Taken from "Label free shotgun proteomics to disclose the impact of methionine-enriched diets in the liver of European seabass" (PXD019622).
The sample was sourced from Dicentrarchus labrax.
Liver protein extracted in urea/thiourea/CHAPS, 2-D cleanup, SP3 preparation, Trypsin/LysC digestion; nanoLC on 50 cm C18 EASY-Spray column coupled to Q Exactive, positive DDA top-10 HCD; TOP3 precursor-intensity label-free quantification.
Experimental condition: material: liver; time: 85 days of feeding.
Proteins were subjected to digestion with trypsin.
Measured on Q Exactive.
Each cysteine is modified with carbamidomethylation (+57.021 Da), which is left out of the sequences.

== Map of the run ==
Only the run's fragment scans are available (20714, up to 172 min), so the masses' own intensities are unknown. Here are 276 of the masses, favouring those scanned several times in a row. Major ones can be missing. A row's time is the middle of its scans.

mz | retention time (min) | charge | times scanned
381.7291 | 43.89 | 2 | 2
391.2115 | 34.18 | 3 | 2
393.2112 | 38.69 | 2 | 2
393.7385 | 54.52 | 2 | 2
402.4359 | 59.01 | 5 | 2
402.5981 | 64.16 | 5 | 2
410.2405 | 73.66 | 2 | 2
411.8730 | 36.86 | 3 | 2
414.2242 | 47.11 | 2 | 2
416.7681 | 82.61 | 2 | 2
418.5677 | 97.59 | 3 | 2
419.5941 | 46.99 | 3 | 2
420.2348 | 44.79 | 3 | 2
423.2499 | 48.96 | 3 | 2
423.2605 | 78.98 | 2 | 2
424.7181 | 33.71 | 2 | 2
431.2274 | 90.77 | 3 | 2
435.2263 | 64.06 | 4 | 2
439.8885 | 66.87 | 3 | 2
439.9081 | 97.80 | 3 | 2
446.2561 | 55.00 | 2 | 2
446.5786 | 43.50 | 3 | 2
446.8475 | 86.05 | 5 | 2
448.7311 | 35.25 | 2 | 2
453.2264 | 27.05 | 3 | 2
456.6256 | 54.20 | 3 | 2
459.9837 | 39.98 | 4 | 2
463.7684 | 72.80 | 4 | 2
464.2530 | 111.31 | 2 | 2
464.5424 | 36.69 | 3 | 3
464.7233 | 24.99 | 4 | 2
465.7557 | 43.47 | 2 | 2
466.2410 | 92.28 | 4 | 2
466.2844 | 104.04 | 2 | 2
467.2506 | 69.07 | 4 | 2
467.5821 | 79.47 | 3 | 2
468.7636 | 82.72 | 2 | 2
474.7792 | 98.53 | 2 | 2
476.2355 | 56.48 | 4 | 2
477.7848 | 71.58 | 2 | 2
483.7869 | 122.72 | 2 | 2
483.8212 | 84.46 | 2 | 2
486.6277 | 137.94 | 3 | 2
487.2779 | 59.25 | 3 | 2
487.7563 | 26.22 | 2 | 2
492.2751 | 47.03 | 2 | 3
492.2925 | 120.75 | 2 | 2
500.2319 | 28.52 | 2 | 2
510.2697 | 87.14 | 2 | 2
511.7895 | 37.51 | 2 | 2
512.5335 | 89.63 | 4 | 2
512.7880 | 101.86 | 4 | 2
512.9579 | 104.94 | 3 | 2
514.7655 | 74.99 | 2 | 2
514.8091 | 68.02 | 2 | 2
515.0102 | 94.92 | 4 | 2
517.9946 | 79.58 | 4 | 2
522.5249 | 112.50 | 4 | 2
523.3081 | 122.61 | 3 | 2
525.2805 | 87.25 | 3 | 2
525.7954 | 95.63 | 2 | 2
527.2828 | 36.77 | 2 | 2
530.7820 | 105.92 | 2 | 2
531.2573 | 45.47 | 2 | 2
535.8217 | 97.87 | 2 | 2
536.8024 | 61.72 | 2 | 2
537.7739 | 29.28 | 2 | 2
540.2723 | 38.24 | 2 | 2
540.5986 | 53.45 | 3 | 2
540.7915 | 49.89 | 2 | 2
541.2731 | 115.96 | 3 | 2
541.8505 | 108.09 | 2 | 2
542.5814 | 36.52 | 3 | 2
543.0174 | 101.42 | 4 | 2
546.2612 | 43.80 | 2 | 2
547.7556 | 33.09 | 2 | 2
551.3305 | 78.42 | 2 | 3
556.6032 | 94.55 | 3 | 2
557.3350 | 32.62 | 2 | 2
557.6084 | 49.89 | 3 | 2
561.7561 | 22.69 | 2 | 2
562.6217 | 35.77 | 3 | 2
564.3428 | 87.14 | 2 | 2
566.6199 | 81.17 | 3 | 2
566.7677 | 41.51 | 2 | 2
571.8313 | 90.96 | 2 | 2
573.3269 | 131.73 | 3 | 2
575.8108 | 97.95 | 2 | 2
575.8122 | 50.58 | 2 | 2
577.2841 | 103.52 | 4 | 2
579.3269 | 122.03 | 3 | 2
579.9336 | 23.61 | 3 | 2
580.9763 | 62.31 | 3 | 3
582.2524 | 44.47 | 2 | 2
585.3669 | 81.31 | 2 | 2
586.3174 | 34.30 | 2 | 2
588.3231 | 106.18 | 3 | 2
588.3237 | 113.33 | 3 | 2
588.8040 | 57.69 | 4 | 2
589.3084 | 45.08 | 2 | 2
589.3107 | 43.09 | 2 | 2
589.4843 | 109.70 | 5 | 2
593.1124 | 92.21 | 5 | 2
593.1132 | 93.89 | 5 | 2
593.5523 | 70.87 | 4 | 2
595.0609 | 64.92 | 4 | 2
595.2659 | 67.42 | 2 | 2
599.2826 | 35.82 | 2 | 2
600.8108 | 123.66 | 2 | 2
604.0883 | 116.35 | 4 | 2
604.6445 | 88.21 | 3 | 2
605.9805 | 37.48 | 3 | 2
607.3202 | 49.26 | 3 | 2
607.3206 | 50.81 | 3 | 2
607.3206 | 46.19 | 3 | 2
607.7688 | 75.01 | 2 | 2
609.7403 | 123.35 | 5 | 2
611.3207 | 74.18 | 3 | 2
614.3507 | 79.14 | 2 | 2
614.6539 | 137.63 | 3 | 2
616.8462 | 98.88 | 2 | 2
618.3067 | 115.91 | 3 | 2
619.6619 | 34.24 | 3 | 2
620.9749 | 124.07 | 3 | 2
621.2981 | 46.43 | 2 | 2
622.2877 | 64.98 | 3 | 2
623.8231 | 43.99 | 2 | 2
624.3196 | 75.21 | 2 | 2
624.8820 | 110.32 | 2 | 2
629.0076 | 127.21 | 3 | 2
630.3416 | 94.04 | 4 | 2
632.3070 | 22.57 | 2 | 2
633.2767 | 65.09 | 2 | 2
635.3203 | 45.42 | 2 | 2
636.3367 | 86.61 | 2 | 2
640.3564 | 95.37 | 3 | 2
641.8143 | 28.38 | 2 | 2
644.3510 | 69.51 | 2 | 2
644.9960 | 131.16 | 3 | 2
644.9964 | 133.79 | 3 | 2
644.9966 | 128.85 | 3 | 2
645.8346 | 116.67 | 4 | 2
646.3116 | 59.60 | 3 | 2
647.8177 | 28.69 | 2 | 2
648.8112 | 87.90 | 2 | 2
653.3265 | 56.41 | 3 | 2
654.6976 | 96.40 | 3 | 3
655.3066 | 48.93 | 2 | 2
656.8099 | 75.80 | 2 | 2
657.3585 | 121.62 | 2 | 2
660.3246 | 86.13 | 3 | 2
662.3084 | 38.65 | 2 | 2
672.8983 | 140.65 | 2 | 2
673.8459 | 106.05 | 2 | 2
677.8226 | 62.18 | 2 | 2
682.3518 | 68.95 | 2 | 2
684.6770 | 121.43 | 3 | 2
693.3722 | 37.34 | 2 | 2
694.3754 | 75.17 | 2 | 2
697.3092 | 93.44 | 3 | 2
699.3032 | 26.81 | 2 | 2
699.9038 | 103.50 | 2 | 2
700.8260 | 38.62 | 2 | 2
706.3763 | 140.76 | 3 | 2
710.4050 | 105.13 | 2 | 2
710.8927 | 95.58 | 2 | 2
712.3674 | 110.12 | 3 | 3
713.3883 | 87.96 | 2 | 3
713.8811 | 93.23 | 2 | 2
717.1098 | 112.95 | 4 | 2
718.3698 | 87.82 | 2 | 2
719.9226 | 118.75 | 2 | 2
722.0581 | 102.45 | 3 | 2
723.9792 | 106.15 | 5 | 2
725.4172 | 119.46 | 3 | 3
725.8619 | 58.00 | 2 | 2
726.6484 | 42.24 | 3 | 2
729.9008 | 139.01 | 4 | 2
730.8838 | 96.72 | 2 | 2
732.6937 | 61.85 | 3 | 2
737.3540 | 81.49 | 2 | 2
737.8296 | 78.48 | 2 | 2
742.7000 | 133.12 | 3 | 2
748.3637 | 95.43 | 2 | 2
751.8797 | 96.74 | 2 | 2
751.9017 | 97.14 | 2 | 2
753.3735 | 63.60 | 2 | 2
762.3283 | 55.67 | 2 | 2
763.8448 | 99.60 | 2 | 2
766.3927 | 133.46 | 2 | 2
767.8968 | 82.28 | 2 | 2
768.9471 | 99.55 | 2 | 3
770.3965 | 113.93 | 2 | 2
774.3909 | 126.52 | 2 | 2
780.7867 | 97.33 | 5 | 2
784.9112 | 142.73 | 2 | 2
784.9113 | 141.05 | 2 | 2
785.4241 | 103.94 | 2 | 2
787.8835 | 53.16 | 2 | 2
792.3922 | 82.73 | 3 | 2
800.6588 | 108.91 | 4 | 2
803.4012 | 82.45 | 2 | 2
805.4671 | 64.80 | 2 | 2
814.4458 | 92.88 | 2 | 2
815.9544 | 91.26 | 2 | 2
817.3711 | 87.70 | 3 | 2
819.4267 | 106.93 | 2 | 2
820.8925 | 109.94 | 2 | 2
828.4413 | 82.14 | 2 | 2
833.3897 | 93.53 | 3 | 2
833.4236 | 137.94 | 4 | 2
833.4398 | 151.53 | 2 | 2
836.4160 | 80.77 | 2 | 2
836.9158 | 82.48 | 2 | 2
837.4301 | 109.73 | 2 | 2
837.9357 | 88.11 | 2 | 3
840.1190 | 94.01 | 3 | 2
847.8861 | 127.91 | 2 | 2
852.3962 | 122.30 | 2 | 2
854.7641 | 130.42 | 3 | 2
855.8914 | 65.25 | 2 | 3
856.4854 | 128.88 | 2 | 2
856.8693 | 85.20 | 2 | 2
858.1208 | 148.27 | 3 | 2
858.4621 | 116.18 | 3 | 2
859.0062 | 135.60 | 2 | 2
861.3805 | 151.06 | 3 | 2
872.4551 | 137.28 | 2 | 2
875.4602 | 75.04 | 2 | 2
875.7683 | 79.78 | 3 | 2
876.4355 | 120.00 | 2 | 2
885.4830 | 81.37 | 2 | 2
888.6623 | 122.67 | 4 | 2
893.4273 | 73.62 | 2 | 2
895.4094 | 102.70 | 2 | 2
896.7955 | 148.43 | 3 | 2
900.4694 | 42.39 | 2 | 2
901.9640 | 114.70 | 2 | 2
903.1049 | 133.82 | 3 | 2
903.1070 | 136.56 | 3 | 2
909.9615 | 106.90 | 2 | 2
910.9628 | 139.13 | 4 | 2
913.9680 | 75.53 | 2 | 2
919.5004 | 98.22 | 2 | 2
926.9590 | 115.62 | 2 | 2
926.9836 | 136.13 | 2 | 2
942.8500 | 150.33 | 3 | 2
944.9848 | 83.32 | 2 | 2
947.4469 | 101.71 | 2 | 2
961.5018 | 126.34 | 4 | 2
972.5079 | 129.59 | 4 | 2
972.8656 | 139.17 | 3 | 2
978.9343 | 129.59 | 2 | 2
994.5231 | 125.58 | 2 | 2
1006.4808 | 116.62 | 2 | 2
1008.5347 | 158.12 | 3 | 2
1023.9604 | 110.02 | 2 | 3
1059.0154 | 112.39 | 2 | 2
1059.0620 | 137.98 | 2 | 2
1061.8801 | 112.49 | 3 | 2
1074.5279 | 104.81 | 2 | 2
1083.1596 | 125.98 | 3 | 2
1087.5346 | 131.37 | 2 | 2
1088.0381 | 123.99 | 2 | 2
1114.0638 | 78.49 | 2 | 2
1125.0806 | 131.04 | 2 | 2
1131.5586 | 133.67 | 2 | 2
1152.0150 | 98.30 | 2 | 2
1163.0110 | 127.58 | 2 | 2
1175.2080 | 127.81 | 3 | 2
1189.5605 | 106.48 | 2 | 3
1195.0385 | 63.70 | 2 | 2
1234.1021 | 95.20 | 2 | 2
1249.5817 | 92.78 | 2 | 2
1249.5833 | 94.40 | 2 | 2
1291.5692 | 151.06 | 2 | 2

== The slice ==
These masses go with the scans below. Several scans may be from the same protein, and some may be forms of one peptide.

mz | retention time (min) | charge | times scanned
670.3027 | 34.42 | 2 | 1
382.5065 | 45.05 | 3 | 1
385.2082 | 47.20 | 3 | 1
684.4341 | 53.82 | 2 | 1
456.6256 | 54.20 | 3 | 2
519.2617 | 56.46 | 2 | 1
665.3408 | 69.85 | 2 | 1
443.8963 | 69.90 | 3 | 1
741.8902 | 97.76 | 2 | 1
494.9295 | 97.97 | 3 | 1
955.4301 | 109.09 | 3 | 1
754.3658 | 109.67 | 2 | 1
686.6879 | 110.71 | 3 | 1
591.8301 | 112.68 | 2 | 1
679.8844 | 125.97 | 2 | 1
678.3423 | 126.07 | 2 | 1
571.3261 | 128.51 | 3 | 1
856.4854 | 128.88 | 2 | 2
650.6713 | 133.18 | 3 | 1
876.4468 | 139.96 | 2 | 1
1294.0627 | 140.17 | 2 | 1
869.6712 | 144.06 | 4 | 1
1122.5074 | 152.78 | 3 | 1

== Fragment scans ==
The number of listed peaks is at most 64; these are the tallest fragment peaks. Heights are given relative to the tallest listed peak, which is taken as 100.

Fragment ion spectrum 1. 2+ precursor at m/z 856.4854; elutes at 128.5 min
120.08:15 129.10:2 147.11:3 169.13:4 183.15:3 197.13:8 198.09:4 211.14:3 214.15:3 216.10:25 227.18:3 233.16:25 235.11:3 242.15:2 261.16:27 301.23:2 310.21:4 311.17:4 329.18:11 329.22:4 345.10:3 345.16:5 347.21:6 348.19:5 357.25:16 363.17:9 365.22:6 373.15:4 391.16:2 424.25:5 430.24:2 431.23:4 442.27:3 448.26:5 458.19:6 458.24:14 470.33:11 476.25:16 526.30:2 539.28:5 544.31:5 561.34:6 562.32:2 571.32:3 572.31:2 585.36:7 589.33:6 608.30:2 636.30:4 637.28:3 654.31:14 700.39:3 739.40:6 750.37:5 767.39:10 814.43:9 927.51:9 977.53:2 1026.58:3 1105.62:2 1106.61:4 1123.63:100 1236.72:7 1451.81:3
Matches:
1) LFSQIPVINDDLPLK	high, 99%
Identified fragments:
m/z 1123.63: y10
m/z 261.16: b2
m/z 233.16: a2
m/z 216.10: int. SQ
m/z 476.25: b4
m/z 357.25: y3
m/z 120.08: imm(F)
m/z 458.24: b4-H2O
m/z 654.31: int. PVINDD
m/z 470.33: y4
m/z 329.18: int. SQI
m/z 927.51: y8
m/z 814.43: y7
m/z 363.17: int. FSQ
m/z 197.13: int. PV
m/z 585.36: y5
m/z 1236.72: y11
m/z 561.34: a5
m/z 589.33: b5
m/z 458.19: int. INDD
m/z 348.19: b3
m/z 345.16: int. FSQ-H2O
m/z 539.28: int. PVIND
m/z 448.26: a4
m/z 424.25: int. PVIN
m/z 169.13: int. PV-CO
m/z 310.21: int. IPV
m/z 198.09: int. SQ-H2O
m/z 311.17: int. SQI-H2O
m/z 1106.61: y10-NH3
m/z 700.39: y6
m/z 1451.81: y13
m/z 183.15: int. IP-CO
m/z 211.14: int. IP
m/z 147.11: y1
m/z 235.11: int. FS
m/z 1026.58: y9
m/z 214.15: int. QI-CO
m/z 571.32: b5-H2O
m/z 345.10: int. NDD
m/z 1105.62: y10-H2O
m/z 562.32: y10++
m/z 242.15: int. QI
m/z 572.31: b5-NH3
m/z 129.10: y1-H2O

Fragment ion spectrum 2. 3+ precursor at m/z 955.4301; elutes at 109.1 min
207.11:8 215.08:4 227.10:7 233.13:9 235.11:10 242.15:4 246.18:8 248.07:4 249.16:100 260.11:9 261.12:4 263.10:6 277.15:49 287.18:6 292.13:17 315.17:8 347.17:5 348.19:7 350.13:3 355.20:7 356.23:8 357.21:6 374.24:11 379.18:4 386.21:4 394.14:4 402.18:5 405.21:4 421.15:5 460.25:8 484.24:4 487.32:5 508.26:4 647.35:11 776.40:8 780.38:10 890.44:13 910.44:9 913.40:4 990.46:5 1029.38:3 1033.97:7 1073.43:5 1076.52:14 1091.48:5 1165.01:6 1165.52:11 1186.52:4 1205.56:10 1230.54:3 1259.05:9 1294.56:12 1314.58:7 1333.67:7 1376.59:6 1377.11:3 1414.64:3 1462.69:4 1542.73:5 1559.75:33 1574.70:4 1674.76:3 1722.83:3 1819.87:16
Matches:
1) IYAGMFDSCPYPEKEWNECLQVK	high, 99%
Identified fragments:
m/z 249.16: a2
m/z 277.15: b2
m/z 1559.75: y12
m/z 292.13: int. YAG
m/z 1819.87: y14
m/z 1076.52: y8
m/z 890.44: y7
m/z 1294.56: y21++
m/z 1165.52: y18++ isotope
m/z 647.35: y5
m/z 374.24: y3
m/z 780.38: y12++
m/z 235.11: int. YA
m/z 1205.56: y9
m/z 260.11: int. AGM
m/z 1259.05: y20++
m/z 910.44: y14++
m/z 233.13: int. PY-CO
m/z 207.11: int. YA-CO
m/z 776.40: y6
m/z 356.23: y3-H2O
m/z 246.18: y2
m/z 1033.97: y16++
m/z 355.20: int. PEK
m/z 227.10: int. PE
m/z 348.19: b3
m/z 1165.01: y18++
m/z 357.21: y3-NH3
m/z 263.10: int. FD
m/z 1091.48: y17++
m/z 421.15: int. CPY
m/z 402.18: int. CLQ
m/z 487.32: y4
m/z 1542.73: y12-NH3
m/z 990.46: y15++
m/z 405.21: b4
m/z 261.12: int. PY
m/z 248.07: int. SC
m/z 1462.69: y11
m/z 394.14: int. MFD
m/z 242.15: int. LQ
m/z 484.24: int. PEKE
m/z 1230.54: y19++
m/z 1722.83: y13
m/z 350.13: int. FDS

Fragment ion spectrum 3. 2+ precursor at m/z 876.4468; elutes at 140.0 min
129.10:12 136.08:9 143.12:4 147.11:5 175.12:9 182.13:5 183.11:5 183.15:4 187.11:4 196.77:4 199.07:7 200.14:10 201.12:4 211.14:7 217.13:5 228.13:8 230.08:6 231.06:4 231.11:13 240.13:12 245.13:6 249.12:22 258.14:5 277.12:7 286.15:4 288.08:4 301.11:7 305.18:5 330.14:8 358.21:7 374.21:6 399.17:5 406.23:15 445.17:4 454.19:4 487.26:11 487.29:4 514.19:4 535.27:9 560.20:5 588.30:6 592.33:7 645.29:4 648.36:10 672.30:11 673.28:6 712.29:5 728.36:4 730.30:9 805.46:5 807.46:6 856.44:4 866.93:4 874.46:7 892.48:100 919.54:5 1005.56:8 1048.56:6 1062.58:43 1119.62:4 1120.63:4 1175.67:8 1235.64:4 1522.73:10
Matches:
1) EFADNLGIPFLETSAK	high, 99%
Identified fragments:
m/z 892.48: y8
m/z 1062.58: y10
m/z 249.12: a2
m/z 406.23: y4
m/z 129.10: y1-H2O
m/z 487.26: int. PFLE
m/z 672.30: b6-H2O
m/z 200.14: y2-H2O
m/z 648.36: y6
m/z 535.27: y5
m/z 730.30: b7-NH3
m/z 1175.67: y11
m/z 1005.56: y9
m/z 228.13: int. NL
m/z 330.14: b3-H2O
m/z 211.14: int. IP
m/z 277.12: b2
m/z 874.46: y8-H2O
m/z 358.21: int. IPF
m/z 301.11: int. ADN
m/z 588.30: int. PFLET
m/z 230.08: int. DN
m/z 673.28: b6-NH3
m/z 245.13: int. PF
m/z 305.18: y3
m/z 560.20: b5-NH3
m/z 147.11: y1
m/z 217.13: int. PF-CO
m/z 445.17: b4-H2O
m/z 201.12: y2-NH3
m/z 183.15: int. IP-CO

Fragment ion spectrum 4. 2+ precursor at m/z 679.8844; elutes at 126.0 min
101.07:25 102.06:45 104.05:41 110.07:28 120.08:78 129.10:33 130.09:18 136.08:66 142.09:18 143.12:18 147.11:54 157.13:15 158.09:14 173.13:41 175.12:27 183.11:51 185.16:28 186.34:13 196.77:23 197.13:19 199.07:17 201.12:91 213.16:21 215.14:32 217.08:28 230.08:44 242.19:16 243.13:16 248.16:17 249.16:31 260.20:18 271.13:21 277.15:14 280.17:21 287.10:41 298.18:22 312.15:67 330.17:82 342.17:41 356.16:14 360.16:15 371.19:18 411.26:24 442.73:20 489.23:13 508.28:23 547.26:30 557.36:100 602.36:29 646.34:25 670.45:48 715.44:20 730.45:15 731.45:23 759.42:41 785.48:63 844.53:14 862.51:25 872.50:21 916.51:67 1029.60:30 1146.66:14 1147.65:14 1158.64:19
Matches:
1) LSELMDLPSIIK	high, 99%
Identified fragments:
m/z 557.36: y5
m/z 201.12: b2
m/z 330.17: b3
m/z 312.15: b3-H2O
m/z 916.51: y8
m/z 785.48: y7
m/z 147.11: y1
m/z 183.11: b2-H2O
m/z 670.45: y6
m/z 102.06: imm(E)
m/z 173.13: a2
m/z 104.05: imm(M)
m/z 129.10: y1-H2O
m/z 1029.60: y9
m/z 411.26: int. LPSI
m/z 298.18: int. LPS
m/z 280.17: int. LPS-H2O
m/z 1158.64: y10
m/z 260.20: y2
m/z 130.09: y1-NH3
m/z 242.19: y2-H2O
m/z 360.16: int. LMD

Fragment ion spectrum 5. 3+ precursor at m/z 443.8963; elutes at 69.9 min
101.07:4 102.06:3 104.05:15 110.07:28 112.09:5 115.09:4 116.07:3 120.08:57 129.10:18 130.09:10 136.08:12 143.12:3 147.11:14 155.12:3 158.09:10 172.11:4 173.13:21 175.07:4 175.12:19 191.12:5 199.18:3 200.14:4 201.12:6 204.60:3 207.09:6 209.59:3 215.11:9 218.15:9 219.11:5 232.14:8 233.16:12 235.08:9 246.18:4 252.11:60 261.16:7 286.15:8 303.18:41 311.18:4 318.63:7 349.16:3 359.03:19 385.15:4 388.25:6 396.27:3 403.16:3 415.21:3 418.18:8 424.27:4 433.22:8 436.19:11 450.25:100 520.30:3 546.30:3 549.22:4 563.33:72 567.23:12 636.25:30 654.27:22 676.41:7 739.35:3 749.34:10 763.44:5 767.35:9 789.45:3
Matches:
1) HNPSMSILFAGR	high, 99%
Identified fragments:
m/z 450.25: y4
m/z 563.33: y5
m/z 252.11: b2
m/z 120.08: imm(F)
m/z 303.18: y3
m/z 636.25: b6-H2O
m/z 110.07: imm(H)
m/z 654.27: b6
m/z 173.13: int. SI-CO
m/z 175.12: y1
m/z 104.05: imm(M)
m/z 567.23: b5
m/z 233.16: int. LF-CO
m/z 436.19: b4
m/z 749.34: b7-H2O
m/z 158.09: y1-NH3
m/z 235.08: b2-NH3
m/z 215.11: y2-NH3
m/z 767.35: b7
m/z 286.15: y3-NH3
m/z 232.14: y2
m/z 433.22: y4-NH3
m/z 418.18: b4-H2O
m/z 318.63: b6-H2O++
m/z 676.41: y6
m/z 261.16: int. LF
m/z 201.12: int. SI
m/z 763.44: y7
m/z 219.11: int. FA
m/z 112.09: imm(R-NH3)
m/z 191.12: int. FA-CO
m/z 549.22: b5-H2O
m/z 739.35: a7
m/z 403.16: int. PSMS
m/z 546.30: y5-NH3
m/z 209.59: b4-H2O++
m/z 349.16: b3

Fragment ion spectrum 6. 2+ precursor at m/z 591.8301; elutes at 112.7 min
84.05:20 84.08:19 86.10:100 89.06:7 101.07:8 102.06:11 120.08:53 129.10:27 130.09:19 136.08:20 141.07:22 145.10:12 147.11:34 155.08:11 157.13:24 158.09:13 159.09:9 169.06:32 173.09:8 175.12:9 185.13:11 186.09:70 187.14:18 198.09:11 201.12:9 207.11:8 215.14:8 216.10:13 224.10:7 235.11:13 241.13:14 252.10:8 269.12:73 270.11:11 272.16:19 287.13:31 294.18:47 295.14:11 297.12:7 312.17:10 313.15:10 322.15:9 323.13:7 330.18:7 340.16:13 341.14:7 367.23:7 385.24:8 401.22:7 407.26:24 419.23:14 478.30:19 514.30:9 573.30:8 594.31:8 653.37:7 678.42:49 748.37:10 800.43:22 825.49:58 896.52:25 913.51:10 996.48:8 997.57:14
Matches:
1) ANTAFSLALFK	high, 99%
Identified fragments:
m/z 86.10: imm(L/I)
m/z 269.12: b3-H2O
m/z 186.09: b2
m/z 825.49: y7
m/z 120.08: imm(F)
m/z 678.42: y6
m/z 294.18: y2
m/z 147.11: y1
m/z 169.06: b2-NH3
m/z 287.13: b3
m/z 129.10: y1-H2O
m/z 896.52: y8
m/z 157.13: int. LA-CO
m/z 407.26: y3
m/z 84.08: imm(K-NH3)
m/z 478.30: y4
m/z 272.16: int. SLA
m/z 130.09: y1-NH3
m/z 997.57: y9
m/z 419.23: int. AFSL
m/z 235.11: int. FS
m/z 216.10: int. NT
m/z 158.09: a2
m/z 340.16: b4-H2O
m/z 145.10: int. TA-CO
m/z 155.08: int. TA-H2O
m/z 270.11: b3-NH3
m/z 198.09: int. NT-H2O
m/z 185.13: int. LA
m/z 201.12: int. SL
m/z 173.09: int. TA
m/z 207.11: int. FS-CO
m/z 385.24: int. SLAL
m/z 341.14: b4-NH3

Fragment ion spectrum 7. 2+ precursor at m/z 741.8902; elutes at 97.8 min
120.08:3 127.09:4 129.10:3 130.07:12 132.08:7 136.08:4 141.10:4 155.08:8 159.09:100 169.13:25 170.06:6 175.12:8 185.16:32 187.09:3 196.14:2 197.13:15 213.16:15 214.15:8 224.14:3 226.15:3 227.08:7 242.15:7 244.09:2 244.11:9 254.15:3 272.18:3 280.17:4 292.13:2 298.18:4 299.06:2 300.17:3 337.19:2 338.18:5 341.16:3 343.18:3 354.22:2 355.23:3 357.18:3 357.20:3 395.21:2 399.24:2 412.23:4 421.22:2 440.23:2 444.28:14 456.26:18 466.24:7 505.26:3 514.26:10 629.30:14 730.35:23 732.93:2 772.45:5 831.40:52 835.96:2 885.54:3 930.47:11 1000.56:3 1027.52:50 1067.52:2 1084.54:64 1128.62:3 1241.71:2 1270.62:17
Matches:
1) VLWGPVTTYQYR	high, 99%
Identified fragments:
m/z 159.09: imm(W)
m/z 1084.54: y9
m/z 831.40: y6
m/z 1027.52: y8
m/z 185.16: a2
m/z 169.13: int. PV-CO
m/z 730.35: y5
m/z 456.26: b4
m/z 1270.62: y10
m/z 197.13: int. PV
m/z 213.16: b2
m/z 629.30: y4
m/z 930.47: y7
m/z 514.26: y8++
m/z 244.11: int. WG
m/z 175.12: y1
m/z 155.08: int. GP
m/z 466.24: y3
m/z 338.18: y2
m/z 136.08: imm(Y)
m/z 280.17: int. PVT-H2O
m/z 127.09: int. GP-CO
m/z 298.18: int. PVT
m/z 254.15: int. GPV
m/z 300.17: int. LW
m/z 272.18: int. LW-CO
m/z 341.16: int. WGP
m/z 505.26: y8-H2O++
m/z 1067.52: y9-NH3
m/z 399.24: b3
m/z 440.23: int. WGPV
m/z 292.13: int. YQ
Another precursor seems to contribute: QLIQDISLQPSLK (2+), giving b2 242.15, b3 355.23, y4 444.28, y7 772.45, y8 885.54, y9 1000.56, y10 1128.62, y11 1241.71

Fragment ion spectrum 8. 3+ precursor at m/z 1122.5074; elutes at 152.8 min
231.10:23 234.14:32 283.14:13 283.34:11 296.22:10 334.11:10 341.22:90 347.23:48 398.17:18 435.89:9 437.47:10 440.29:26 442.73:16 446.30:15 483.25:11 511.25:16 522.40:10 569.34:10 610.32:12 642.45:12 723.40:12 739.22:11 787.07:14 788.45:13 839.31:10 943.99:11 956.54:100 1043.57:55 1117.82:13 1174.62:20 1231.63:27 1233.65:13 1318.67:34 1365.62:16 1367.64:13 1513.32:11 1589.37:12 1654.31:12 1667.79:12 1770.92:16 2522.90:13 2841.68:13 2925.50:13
Matches:
1) NILVSMGMADAFDMAMSDFSGMSPANDLVLSK	fairly high, 90%
Identified fragments:
m/z 956.54: y9
m/z 341.22: b3
m/z 1043.57: y10
m/z 347.23: y3
m/z 1318.67: y13
m/z 234.14: y2
m/z 1231.63: y12
m/z 440.29: b4
m/z 1174.62: y11
m/z 398.17: int. PAND
m/z 1365.62: b13
m/z 511.25: int. PANDL
m/z 446.30: y4
m/z 283.14: int. PAN
m/z 788.45: y7
m/z 610.32: int. PANDLV
m/z 1667.79: y16
m/z 334.11: int. MSD

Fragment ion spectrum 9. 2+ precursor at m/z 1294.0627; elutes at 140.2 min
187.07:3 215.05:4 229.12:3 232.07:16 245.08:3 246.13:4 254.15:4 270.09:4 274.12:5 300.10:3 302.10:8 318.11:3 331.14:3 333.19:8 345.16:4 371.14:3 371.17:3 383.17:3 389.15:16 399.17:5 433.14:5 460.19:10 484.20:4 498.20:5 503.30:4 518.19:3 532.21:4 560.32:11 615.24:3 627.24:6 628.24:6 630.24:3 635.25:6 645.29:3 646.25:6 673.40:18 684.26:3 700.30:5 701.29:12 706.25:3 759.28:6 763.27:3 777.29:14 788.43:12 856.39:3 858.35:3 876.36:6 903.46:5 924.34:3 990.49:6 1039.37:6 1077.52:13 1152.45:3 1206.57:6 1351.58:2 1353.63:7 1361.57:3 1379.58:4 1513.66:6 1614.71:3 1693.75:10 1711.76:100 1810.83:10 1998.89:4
Matches:
1) ACLDEGMVPTCFESSDDLGGLWK	high, 99%
Identified fragments:
m/z 1711.76: y15
m/z 673.40: y6
m/z 232.07: b2
m/z 389.15: int. CLD
m/z 777.29: b7
m/z 1077.52: y10
m/z 788.43: y7
m/z 560.32: y5
m/z 1693.75: y15-H2O
m/z 1810.83: y16
m/z 460.19: b4
m/z 333.19: y2
m/z 302.10: int. DEG
m/z 1353.63: y12
m/z 990.49: y9
m/z 628.24: b6-H2O
m/z 876.36: b8
m/z 1206.57: y11
m/z 635.25: int. PTCFE
m/z 646.25: b6
m/z 759.28: b7-H2O
m/z 1513.66: y13
m/z 903.46: y8
m/z 274.12: int. CL
m/z 433.14: int. DEGM
m/z 1998.89: y18
m/z 246.13: int. CL-CO
m/z 345.16: b3
m/z 503.30: y4
m/z 318.11: int. EGM
m/z 1614.71: y14
m/z 300.10: int. EGM-H2O
m/z 858.35: b8-H2O
m/z 856.39: y15++
m/z 245.08: int. DE
m/z 229.12: int. LD
m/z 518.19: int. CLDE
m/z 187.07: int. EG

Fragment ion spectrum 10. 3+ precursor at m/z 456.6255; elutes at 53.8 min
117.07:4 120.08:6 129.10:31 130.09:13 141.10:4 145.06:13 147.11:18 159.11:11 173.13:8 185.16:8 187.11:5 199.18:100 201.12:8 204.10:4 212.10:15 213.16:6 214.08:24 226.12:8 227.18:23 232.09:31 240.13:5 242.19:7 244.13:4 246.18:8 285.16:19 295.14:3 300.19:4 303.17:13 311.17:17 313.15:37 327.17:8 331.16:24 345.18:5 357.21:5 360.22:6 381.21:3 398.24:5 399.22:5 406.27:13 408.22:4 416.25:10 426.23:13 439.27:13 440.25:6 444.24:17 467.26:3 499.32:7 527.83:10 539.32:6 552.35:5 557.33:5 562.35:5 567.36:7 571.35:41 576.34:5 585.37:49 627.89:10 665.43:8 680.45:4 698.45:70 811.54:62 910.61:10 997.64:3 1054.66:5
Matches:
1) ILSGSVILKPNVK	high, 99%
Identified fragments:
m/z 199.18: a2
m/z 698.45: y6
m/z 811.54: y7
m/z 585.37: y5
m/z 571.35: y11++
m/z 129.10: y1-H2O
m/z 232.09: int. SGS
m/z 331.16: int. SGSV
m/z 214.08: int. SGS-H2O
m/z 227.18: b2
m/z 147.11: y1
m/z 311.17: int. PNV
m/z 212.10: int. PN
m/z 406.27: y7++
m/z 145.06: int. SG
m/z 130.09: y1-NH3
m/z 439.27: y4-H2O
m/z 159.11: int. SV-CO
m/z 527.83: y10++
m/z 910.61: y8
m/z 627.89: y12++
m/z 201.12: int. LS
m/z 246.18: y2
m/z 185.16: int. VI-CO
m/z 173.13: int. LS-CO
m/z 226.12: int. GSV-H2O
m/z 242.19: int. LK
m/z 499.32: y9++
m/z 213.16: int. VI
m/z 539.32: b6-H2O
m/z 440.25: b5-H2O
m/z 360.22: y3
m/z 187.11: int. SV
m/z 1054.66: y10
m/z 357.21: int. GSVI
m/z 557.33: b6
m/z 562.35: y11-H2O++
m/z 345.18: int. LSGS
m/z 300.19: int. SVI
m/z 117.07: int. SG-CO
m/z 244.13: int. GSV
m/z 997.64: y9

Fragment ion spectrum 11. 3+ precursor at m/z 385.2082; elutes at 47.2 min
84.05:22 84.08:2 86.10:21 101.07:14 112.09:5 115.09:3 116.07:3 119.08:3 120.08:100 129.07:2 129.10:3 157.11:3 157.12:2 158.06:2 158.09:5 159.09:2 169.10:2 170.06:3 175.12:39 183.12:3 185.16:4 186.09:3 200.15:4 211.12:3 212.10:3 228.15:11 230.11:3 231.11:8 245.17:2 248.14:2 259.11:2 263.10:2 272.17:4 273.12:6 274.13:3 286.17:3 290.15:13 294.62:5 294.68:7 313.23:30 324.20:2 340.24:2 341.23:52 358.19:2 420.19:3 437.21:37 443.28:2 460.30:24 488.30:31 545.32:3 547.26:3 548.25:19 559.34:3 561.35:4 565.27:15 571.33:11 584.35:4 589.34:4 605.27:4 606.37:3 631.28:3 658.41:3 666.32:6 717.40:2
Matches:
1) RAIFTQFDR	high, 99%
Identified fragments:
m/z 120.08: imm(F)
m/z 341.23: b3
m/z 175.12: y1
m/z 437.21: y3
m/z 488.30: b4
m/z 313.23: a3
m/z 460.30: a4
m/z 84.05: imm(Q-NH3)
m/z 86.10: imm(L/I)
m/z 548.25: y4-NH3
m/z 565.27: y4
m/z 101.07: imm(Q)
m/z 290.15: y2
m/z 228.15: b2
m/z 571.33: b5-H2O
m/z 273.12: y2-NH3
m/z 666.32: y5
m/z 158.09: y1-NH3
m/z 112.09: imm(R-NH3)
m/z 561.35: a5
m/z 589.34: b5
m/z 200.15: a2
m/z 286.17: b5-H2O++
m/z 420.19: y3-NH3
m/z 211.12: b2-NH3
m/z 157.11: y1-H2O
m/z 230.11: int. TQ
m/z 274.13: y4-H2O++
m/z 212.10: int. TQ-H2O
m/z 547.26: y4-H2O
m/z 263.10: int. FD
m/z 717.40: b6
m/z 324.20: b3-NH3

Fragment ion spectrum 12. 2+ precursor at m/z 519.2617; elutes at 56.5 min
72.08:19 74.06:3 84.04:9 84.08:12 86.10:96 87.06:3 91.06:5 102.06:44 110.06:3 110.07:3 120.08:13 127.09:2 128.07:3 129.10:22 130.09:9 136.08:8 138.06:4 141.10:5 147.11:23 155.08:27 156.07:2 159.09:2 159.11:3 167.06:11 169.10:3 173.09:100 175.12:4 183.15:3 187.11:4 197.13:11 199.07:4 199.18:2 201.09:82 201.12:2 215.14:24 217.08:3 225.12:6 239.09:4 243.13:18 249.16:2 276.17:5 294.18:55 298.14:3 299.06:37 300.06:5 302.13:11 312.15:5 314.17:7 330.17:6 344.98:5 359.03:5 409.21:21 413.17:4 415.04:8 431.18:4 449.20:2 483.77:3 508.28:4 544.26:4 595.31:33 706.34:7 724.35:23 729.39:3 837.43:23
Matches:
1) AELESVDFK	high, 99%
Identified fragments:
m/z 173.09: a2
m/z 86.10: imm(L/I)
m/z 201.09: b2
m/z 294.18: y2
m/z 102.06: imm(E)
m/z 595.31: y5
m/z 215.14: int. EL-CO
m/z 724.35: y6
m/z 147.11: y1
m/z 837.43: y7
m/z 129.10: y1-H2O
m/z 409.21: y3
m/z 72.08: imm(V)
m/z 243.13: int. EL
m/z 120.08: imm(F)
m/z 84.08: imm(K-NH3)
m/z 302.13: int. SVD
m/z 84.04: imm(E-H2O)
m/z 130.09: y1-NH3
m/z 314.17: b3
m/z 706.34: y6-H2O
m/z 330.17: int. LES
m/z 225.12: int. EL-H2O
m/z 312.15: int. LES-H2O
m/z 276.17: y2-H2O
m/z 508.28: y4
m/z 187.11: int. SV
m/z 199.07: int. ES-H2O
m/z 431.18: int. ESVD
m/z 169.10: int. SV-H2O
m/z 217.08: int. ES
m/z 159.11: int. SV-CO
m/z 449.20: int. SVDF

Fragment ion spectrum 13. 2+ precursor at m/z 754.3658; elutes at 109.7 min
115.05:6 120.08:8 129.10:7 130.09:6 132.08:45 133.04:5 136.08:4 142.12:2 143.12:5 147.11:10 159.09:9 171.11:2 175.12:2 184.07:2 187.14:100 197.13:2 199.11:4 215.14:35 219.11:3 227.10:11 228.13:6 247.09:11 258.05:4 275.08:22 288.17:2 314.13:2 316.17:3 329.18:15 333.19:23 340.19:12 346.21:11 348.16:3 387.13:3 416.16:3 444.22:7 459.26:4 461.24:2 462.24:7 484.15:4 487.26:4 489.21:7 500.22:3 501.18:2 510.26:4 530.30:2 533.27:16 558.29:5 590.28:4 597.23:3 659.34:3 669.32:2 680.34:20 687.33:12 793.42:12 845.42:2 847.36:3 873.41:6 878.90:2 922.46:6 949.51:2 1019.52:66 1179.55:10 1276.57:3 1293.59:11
Matches:
1) TLNCPELFAEWK	high, 99%
Identified fragments:
m/z 187.14: a2
m/z 1019.52: y8
m/z 215.14: b2
m/z 333.19: y2
m/z 275.08: int. NC
m/z 680.34: y5
m/z 533.27: y4
m/z 329.18: b3
m/z 793.42: y6
m/z 340.19: int. PEL
m/z 687.33: int. PELFAE
m/z 227.10: int. PE
m/z 1293.59: y10
m/z 247.09: int. NC-CO
m/z 147.11: y1
m/z 1179.55: y9
m/z 159.09: imm(W)
m/z 120.08: imm(F)
m/z 444.22: y3-H2O
m/z 129.10: y1-H2O
m/z 462.24: y3
m/z 489.21: b4
m/z 922.46: y7
m/z 130.09: y1-NH3
m/z 228.13: int. LN
m/z 133.04: imm(C(cam))
m/z 558.29: int. PELFA
m/z 510.26: y8++
m/z 487.26: int. PELF
m/z 199.11: int. PE-CO
m/z 590.28: y9++
m/z 387.13: int. CPE
m/z 348.16: int. FAE
m/z 500.22: int. CPEL
m/z 1276.57: y10-NH3
m/z 316.17: y2-NH3
m/z 219.11: int. FA
m/z 197.13: b2-H2O
m/z 461.24: int. ELFA
m/z 501.18: int. NCPE

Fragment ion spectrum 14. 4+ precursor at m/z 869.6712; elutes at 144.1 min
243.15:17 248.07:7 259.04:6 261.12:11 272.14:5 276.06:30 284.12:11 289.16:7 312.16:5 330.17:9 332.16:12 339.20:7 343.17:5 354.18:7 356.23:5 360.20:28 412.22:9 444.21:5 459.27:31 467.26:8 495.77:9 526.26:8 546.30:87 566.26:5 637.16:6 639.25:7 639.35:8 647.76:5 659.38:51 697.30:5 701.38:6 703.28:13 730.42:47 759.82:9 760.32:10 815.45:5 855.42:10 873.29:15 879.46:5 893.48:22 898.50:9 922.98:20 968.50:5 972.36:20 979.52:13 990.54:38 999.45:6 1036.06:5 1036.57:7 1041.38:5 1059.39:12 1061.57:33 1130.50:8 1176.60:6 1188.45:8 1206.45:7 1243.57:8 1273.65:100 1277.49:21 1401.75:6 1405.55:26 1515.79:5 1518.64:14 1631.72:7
Matches:
1) DCMDDVHVSFAQLLSELNKPDAPYALSVANR	high, 99%
Identified fragments:
m/z 1273.65: y12
m/z 546.30: y5
m/z 659.38: y6
m/z 730.42: y7
m/z 990.54: y9
m/z 1061.57: y10
m/z 459.27: y4
m/z 276.06: b2
m/z 360.20: y3
m/z 1405.55: b12
m/z 893.48: y8
m/z 1277.49: b11
m/z 922.98: y17++
m/z 972.36: b8
m/z 243.15: int. NK
m/z 873.29: b7
m/z 1518.64: b13
m/z 979.52: y18++
m/z 703.28: b12++
m/z 1059.39: b9
m/z 332.16: int. APY
m/z 284.12: int. PDA
m/z 261.12: int. PY
m/z 760.32: b13++ isotope
m/z 330.17: int. LSE
m/z 759.82: b13++
m/z 495.77: y9++
m/z 412.22: int. KPDA
m/z 1243.57: b22++
m/z 1188.45: b10-H2O
m/z 1036.57: y19++ isotope
m/z 1631.72: b14
m/z 248.07: a2
m/z 289.16: y2
m/z 1206.45: b10
m/z 639.25: b11++
m/z 701.38: y13++
m/z 1401.75: y13
m/z 1176.60: y11
m/z 637.16: b5
m/z 444.21: int. SELN
m/z 1515.79: y14
m/z 312.16: int. LSE-H2O
m/z 1041.38: b9-H2O
m/z 343.17: y3-NH3
m/z 272.14: y2-NH3
m/z 356.23: int. LNK
m/z 879.46: y16++
m/z 1036.06: y19++

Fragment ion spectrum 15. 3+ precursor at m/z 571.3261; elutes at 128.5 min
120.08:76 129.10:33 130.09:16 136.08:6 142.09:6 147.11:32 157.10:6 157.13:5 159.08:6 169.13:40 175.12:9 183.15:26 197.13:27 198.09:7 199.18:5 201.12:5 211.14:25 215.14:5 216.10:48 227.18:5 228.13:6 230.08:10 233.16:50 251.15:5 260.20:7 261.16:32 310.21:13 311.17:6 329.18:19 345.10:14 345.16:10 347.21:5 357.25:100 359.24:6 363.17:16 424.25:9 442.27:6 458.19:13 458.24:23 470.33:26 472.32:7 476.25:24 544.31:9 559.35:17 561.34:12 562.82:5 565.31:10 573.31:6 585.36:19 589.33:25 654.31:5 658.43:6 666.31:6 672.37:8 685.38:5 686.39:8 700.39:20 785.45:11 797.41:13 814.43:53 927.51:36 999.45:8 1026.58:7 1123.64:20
The same neutral mass as scan 1, in a different charge state and at about the same time. Recurring here: scan 1's y3, y4, y5, y6, y7, y8, y9 and y10.
Matches:
1) LFSQIPVINDDLPLK	high, 99%
Identified fragments:
m/z 357.25: y3
m/z 120.08: imm(F)
m/z 814.43: y7
m/z 233.16: a2
m/z 216.10: int. SQ
m/z 169.13: int. PV-CO
m/z 927.51: y8
m/z 129.10: y1-H2O
m/z 261.16: b2
m/z 147.11: y1
m/z 197.13: int. PV
m/z 470.33: y4
m/z 183.15: int. IP-CO
m/z 211.14: int. IP
m/z 589.33: b5
m/z 476.25: b4
m/z 458.24: b4-H2O
m/z 1123.64: y10
m/z 700.39: y6
m/z 585.36: y5
m/z 329.18: int. SQI
m/z 130.09: y1-NH3
m/z 363.17: int. FSQ
m/z 345.10: int. NDD
m/z 310.21: int. IPV
m/z 797.41: y7-NH3
m/z 458.19: int. INDD
m/z 561.34: a5
m/z 785.45: b7
m/z 345.16: int. FSQ-H2O
m/z 230.08: int. ND
m/z 424.25: int. PVIN
m/z 686.39: b6
m/z 260.20: y2
m/z 1026.58: y9
m/z 198.09: int. SQ-H2O
m/z 311.17: int. SQI-H2O
m/z 228.13: int. IN
m/z 654.31: int. PVINDD

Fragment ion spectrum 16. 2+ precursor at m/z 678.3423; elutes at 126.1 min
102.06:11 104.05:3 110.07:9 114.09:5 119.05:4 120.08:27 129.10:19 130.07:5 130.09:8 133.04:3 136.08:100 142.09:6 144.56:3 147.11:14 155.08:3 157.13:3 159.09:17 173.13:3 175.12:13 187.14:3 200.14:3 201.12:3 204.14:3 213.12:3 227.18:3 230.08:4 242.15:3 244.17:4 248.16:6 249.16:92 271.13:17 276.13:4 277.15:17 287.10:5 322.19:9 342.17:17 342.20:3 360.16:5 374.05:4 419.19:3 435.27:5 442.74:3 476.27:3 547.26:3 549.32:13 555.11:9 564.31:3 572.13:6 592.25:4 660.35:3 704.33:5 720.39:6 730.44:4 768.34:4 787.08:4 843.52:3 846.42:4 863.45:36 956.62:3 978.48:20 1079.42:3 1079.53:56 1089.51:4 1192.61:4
Matches:
1) YITDWQNIFR	high, 99%
Identified fragments:
m/z 136.08: imm(Y)
m/z 249.16: a2
m/z 1079.53: y8
m/z 863.45: y6
m/z 120.08: imm(F)
m/z 978.48: y7
m/z 159.09: imm(W)
m/z 277.15: b2
m/z 549.32: y4
m/z 175.12: y1
m/z 322.19: y2
m/z 435.27: y3
m/z 846.42: y6-NH3
m/z 1192.61: y9
m/z 660.35: y5-NH3

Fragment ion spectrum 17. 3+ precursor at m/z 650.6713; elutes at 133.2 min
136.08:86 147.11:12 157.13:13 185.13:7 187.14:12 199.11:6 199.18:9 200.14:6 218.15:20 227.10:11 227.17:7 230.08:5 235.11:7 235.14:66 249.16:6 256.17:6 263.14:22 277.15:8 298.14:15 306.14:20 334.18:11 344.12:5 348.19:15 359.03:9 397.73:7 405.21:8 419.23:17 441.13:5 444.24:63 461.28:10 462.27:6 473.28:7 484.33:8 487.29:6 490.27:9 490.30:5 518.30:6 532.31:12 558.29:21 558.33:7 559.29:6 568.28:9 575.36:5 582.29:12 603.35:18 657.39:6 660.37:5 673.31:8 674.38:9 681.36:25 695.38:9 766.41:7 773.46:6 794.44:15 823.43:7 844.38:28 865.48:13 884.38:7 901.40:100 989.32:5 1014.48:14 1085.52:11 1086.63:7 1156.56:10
Matches:
1) YVAAYLLAALGGNDNPEAK	high, 99%
Identified fragments:
m/z 901.40: y9
m/z 136.08: imm(Y)
m/z 235.14: a2
m/z 444.24: y4
m/z 844.38: y8
m/z 681.36: b6
m/z 263.14: b2
m/z 558.29: y5
m/z 218.15: y2
m/z 306.14: int. AAY
m/z 419.23: int. AAYL
m/z 348.19: int. AYL
m/z 794.44: b7
m/z 298.14: int. PEA
m/z 1014.48: y10
m/z 865.48: b8
m/z 157.13: int. LA-CO
m/z 147.11: y1
m/z 1085.52: y11
m/z 227.10: int. PE
m/z 334.18: b3
m/z 1156.56: y12
m/z 461.28: int. AYLL
m/z 199.18: int. LL-CO
m/z 568.28: b5
m/z 277.15: int. YL
m/z 673.31: y6
m/z 405.21: b4
m/z 185.13: int. LA
m/z 884.38: y9-NH3
m/z 227.17: int. LL
m/z 235.11: int. AY
m/z 256.17: int. LAA
m/z 200.14: y2-H2O
m/z 249.16: int. YL-CO
m/z 199.11: int. PE-CO
m/z 230.08: int. ND
m/z 344.12: int. NDN

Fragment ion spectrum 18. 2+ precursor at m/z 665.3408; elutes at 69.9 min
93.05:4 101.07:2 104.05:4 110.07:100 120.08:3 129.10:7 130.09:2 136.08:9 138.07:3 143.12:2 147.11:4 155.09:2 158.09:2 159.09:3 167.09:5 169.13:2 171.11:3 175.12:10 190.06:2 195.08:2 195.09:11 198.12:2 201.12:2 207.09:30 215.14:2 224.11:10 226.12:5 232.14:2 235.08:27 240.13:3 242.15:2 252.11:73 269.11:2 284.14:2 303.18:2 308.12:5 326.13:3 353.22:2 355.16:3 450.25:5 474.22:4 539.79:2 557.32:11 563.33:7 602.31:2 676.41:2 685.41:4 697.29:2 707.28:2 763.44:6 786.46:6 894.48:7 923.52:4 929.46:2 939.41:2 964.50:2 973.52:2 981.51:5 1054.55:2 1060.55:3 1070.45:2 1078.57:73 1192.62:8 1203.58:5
Same neutral mass as scan 5, at another charge and at about the same time. Shared peaks include that scan's b2, y1, y2, y3, y4, y5, y6 and y7.
Matches:
1) HNPSMSILFAGR	high, 99%
Identified fragments:
m/z 110.07: imm(H)
m/z 252.11: b2
m/z 1078.57: y10
m/z 235.08: b2-NH3
m/z 224.11: a2
m/z 175.12: y1
m/z 1192.62: y11
m/z 894.48: y8
m/z 563.33: y5
m/z 763.44: y7
m/z 981.51: y9
m/z 450.25: y4
m/z 104.05: imm(M)
m/z 120.08: imm(F)
m/z 1060.55: y10-H2O
m/z 303.18: y3
m/z 676.41: y6
m/z 232.14: y2
m/z 158.09: y1-NH3
m/z 201.12: int. SI
m/z 539.79: y10++
m/z 964.50: y9-NH3

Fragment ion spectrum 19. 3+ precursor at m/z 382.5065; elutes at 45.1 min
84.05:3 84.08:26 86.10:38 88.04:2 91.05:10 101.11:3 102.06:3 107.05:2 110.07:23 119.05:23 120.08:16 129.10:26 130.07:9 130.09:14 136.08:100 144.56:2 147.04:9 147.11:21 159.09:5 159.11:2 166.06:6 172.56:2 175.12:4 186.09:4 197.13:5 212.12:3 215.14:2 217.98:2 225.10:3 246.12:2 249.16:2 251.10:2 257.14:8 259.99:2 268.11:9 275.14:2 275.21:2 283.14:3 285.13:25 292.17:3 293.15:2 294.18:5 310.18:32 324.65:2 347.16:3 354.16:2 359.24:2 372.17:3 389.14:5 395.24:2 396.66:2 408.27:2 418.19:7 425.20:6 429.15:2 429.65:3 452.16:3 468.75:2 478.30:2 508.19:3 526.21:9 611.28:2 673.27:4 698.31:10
Matches:
1) YFHSWDYK	high, 99%
Identified fragments:
m/z 136.08: imm(Y)
m/z 310.18: y2
m/z 129.10: y1-H2O
m/z 84.08: imm(K-NH3)
m/z 285.13: int. FH
m/z 110.07: imm(H)
m/z 147.11: y1
m/z 120.08: imm(F)
m/z 130.09: y1-NH3
m/z 698.31: y5
m/z 526.21: int. HSWD
m/z 257.14: int. FH-CO
m/z 418.19: y6++
m/z 425.20: y3
m/z 159.09: imm(W)
m/z 389.14: int. SWD
m/z 283.14: a2
m/z 372.17: int. FHS
m/z 225.10: int. HS
m/z 292.17: y2-H2O
m/z 101.11: imm(K)
m/z 293.15: y2-NH3
m/z 354.16: int. FHS-H2O
m/z 611.28: y4
m/z 88.04: imm(D)

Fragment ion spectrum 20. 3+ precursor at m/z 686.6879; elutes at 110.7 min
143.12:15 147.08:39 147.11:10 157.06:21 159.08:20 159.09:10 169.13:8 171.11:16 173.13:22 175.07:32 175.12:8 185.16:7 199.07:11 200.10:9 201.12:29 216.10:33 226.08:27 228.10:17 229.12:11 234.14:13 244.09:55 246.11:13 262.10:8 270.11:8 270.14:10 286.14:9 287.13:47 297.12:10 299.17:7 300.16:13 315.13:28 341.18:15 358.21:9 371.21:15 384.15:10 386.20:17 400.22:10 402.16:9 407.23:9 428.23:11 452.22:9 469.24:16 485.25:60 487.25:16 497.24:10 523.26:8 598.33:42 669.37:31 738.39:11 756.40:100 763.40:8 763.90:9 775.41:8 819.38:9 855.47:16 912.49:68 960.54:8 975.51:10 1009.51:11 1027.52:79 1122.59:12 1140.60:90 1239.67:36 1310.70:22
Matches:
1) SSSASLSQAVLDGVSALGGHSK	high, 99%
Identified fragments:
m/z 756.40: y8
m/z 1140.60: y12
m/z 1027.52: y11
m/z 912.49: y10
m/z 485.25: y5
m/z 244.09: b3-H2O
m/z 287.13: int. SQA
m/z 598.33: y6
m/z 147.08: a2
m/z 1239.67: y13
m/z 216.10: int. SQ
m/z 175.07: b2
m/z 669.37: y7
m/z 201.12: int. SL
m/z 315.13: b4-H2O
m/z 1310.70: y14
m/z 173.13: int. SL-CO
m/z 157.06: b2-H2O
m/z 159.08: int. SA
m/z 228.10: int. SSA-H2O
m/z 386.20: int. SQAV
m/z 171.11: int. AV
m/z 855.47: y9
m/z 143.12: int. AV-CO
m/z 371.21: y3
m/z 246.11: int. SSA
m/z 234.14: y2
m/z 1122.59: y12-H2O
m/z 428.23: y4
m/z 1009.51: y11-H2O
m/z 229.12: int. LD
m/z 738.39: y8-H2O
m/z 147.11: y1
m/z 400.22: int. LSQA
m/z 402.16: b5-H2O
m/z 763.90: y16++ isotope
m/z 819.38: b9
m/z 286.14: int. LDG
m/z 200.10: int. QA
m/z 262.10: b3
m/z 763.40: y16++
m/z 299.17: int. QAV

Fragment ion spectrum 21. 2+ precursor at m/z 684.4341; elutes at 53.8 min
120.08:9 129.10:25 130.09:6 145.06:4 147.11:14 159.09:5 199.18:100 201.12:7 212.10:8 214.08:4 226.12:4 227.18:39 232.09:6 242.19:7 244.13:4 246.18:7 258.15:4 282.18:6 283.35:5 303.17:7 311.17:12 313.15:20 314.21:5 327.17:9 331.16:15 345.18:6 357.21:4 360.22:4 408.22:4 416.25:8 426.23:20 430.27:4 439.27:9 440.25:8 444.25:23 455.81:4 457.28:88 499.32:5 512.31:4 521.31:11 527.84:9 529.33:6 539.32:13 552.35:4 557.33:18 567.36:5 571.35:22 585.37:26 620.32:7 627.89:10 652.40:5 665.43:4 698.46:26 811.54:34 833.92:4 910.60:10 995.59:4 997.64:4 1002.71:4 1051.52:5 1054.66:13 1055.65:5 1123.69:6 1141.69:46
The same neutral mass as scan 10, in a different charge state and at about the same time. The peaks in common include scan 10's y7, y8, y9, y9++, y10, y10++, y11++ and y12++.
Matches:
1) ILSGSVILKPNVK	high, 99%
Identified fragments:
m/z 199.18: a2
m/z 457.28: y4
m/z 1141.69: y11
m/z 227.18: b2
m/z 811.54: y7
m/z 585.37: y5
m/z 698.46: y6
m/z 129.10: y1-H2O
m/z 571.35: y11++
m/z 557.33: b6
m/z 331.16: int. SGSV
m/z 147.11: y1
m/z 1054.66: y10
m/z 539.32: b6-H2O
m/z 311.17: int. PNV
m/z 627.89: y12++
m/z 910.60: y8
m/z 527.84: y10++
m/z 439.27: y4-H2O
m/z 212.10: int. PN
m/z 440.25: b5-H2O
m/z 242.19: int. LK
m/z 246.18: y2
m/z 201.12: int. LS
m/z 232.09: int. SGS
m/z 345.18: int. LSGS
m/z 130.09: y1-NH3
m/z 529.33: a6
m/z 1123.69: y11-H2O
m/z 499.32: y9++
m/z 652.40: b7-H2O
m/z 314.21: b3
m/z 360.22: y3
m/z 455.81: y8++
m/z 997.64: y9
m/z 145.06: int. SG
m/z 244.13: int. GSV
m/z 357.21: int. GSVI
m/z 258.15: int. LSG
m/z 226.12: int. GSV-H2O
m/z 214.08: int. SGS-H2O

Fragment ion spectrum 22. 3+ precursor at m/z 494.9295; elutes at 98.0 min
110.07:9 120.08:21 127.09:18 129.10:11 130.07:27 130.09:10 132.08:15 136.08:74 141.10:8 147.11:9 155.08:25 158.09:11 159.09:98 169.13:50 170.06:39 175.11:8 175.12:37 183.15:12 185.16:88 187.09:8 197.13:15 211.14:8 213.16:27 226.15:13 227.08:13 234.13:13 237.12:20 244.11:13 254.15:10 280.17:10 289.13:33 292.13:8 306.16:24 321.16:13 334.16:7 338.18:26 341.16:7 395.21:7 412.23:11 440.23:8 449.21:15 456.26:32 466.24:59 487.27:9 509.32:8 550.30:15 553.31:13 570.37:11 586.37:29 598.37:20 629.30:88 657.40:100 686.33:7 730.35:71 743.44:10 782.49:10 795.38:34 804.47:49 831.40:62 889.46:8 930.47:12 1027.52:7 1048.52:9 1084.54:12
Same neutral mass as scan 7, in a different charge state and at about the same time. Shared peaks include that scan's y2, y3, y4, y5, y6, y7, y8 and y9.
Matches:
1) VLWGPVTTYQYR	high, 99%
Identified fragments:
m/z 159.09: imm(W)
m/z 185.16: a2
m/z 629.30: y4
m/z 136.08: imm(Y)
m/z 730.35: y5
m/z 831.40: y6
m/z 466.24: y3
m/z 169.13: int. PV-CO
m/z 175.12: y1
m/z 456.26: b4
m/z 213.16: b2
m/z 338.18: y2
m/z 155.08: int. GP
m/z 127.09: int. GP-CO
m/z 449.21: y3-NH3
m/z 197.13: int. PV
m/z 244.11: int. WG
m/z 321.16: y2-NH3
m/z 553.31: b5
m/z 1084.54: y9
m/z 930.47: y7
m/z 158.09: y1-NH3
m/z 254.15: int. GPV
m/z 440.23: int. WGPV
m/z 292.13: int. YQ
m/z 1027.52: y8
m/z 341.16: int. WGP

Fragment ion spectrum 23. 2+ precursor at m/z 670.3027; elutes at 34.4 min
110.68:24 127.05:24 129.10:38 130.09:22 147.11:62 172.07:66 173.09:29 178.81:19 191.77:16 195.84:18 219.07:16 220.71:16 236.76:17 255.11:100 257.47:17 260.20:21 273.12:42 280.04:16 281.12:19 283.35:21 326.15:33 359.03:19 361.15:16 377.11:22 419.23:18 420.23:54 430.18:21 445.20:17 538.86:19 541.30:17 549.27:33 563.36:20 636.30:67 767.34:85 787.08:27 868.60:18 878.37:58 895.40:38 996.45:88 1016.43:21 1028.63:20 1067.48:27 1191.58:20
Matches:
1) GNTATQMSECLK	high, 99%
Identified fragments:
m/z 255.11: b3-H2O
m/z 996.45: y8
m/z 767.34: y6
m/z 636.30: y5
m/z 172.07: b2
m/z 147.11: y1
m/z 878.37: y7-NH3
m/z 420.23: y3
m/z 273.12: b3
m/z 129.10: y1-H2O
m/z 895.40: y7
m/z 549.27: y4
m/z 326.15: b4-H2O
m/z 173.09: int. TA
m/z 1067.48: y9
m/z 377.11: int. SEC
m/z 130.09: y1-NH3
m/z 260.20: y2
m/z 445.20: b5
m/z 361.15: int. TQM

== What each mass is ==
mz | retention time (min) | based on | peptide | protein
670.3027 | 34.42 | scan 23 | GNTATQMSECLK | ILEU
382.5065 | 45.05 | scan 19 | YFHSWDYK | Flavin-containing monooxygenase (A0A8C4DID8)
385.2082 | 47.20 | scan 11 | RAIFTQFDR | Flavin-containing monooxygenase (A0A8C4DID8)
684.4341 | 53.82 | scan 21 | ILSGSVILKPNVK | Flavin-containing monooxygenase (A0A8C4DID8)
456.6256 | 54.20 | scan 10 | ILSGSVILKPNVK | Flavin-containing monooxygenase (A0A8C4DID8)
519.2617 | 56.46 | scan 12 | AELESVDFK | ILEU
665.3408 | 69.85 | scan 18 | HNPSMSILFAGR | ILEU
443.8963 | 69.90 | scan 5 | HNPSMSILFAGR | ILEU
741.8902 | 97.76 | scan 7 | VLWGPVTTYQYR | Flavin-containing monooxygenase (A0A8C4DID8)
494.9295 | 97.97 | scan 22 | VLWGPVTTYQYR | Flavin-containing monooxygenase (A0A8C4DID8)
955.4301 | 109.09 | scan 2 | IYAGMFDSCPYPEKEWNECLQVK | Si:ch211-93g23.2 (A0A8C4IUB3)
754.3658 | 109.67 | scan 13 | TLNCPELFAEWK | Aspartate aminotransferase (A0A8C4DXH3)
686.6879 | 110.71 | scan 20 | SSSASLSQAVLDGVSALGGHSK | pgm3
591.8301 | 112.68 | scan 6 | ANTAFSLALFK | ILEU
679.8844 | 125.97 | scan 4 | LSELMDLPSIIK | Alpha-L-fucosidase (A0A8P4KK27)
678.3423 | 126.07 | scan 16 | YITDWQNIFR | PDCD6
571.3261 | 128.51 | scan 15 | LFSQIPVINDDLPLK | Flavin-containing monooxygenase (A0A8C4DID8)
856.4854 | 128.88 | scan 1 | LFSQIPVINDDLPLK | Flavin-containing monooxygenase (A0A8C4DID8)
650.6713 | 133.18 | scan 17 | YVAAYLLAALGGNDNPEAK | Large ribosomal subunit protein P2 (A0A8C4NVS8)
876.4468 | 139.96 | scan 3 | EFADNLGIPFLETSAK | rab1aa
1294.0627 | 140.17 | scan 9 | ACLDEGMVPTCFESSDDLGGLWK | Flavin-containing monooxygenase (A0A8C4DID8)
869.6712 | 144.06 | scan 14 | DCMDDVHVSFAQLLSELNKPDAPYALSVANR | ILEU
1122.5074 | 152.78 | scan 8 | NILVSMGMADAFDMAMSDFSGMSPANDLVLSK | ILEU

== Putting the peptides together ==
- Scans 1, 7, 9, 10, 11, 15, 19, 21 and 22: 6 peptides of Flavin-containing monooxygenase (LOC127350568, A0A8C4DID8). These scans cover residues 20-42, 171-178, 278-305, 464-475 and 487-495 of its 553 residues.
- Scans 5, 6, 8, 12, 14, 18 and 23: 6 peptides of Leukocyte elastase inhibitor (ILEU, E6ZI89). These scans cover residues 10-20, 51-62, 65-95, 118-126, 290-321 and 368-379 of its 384 residues.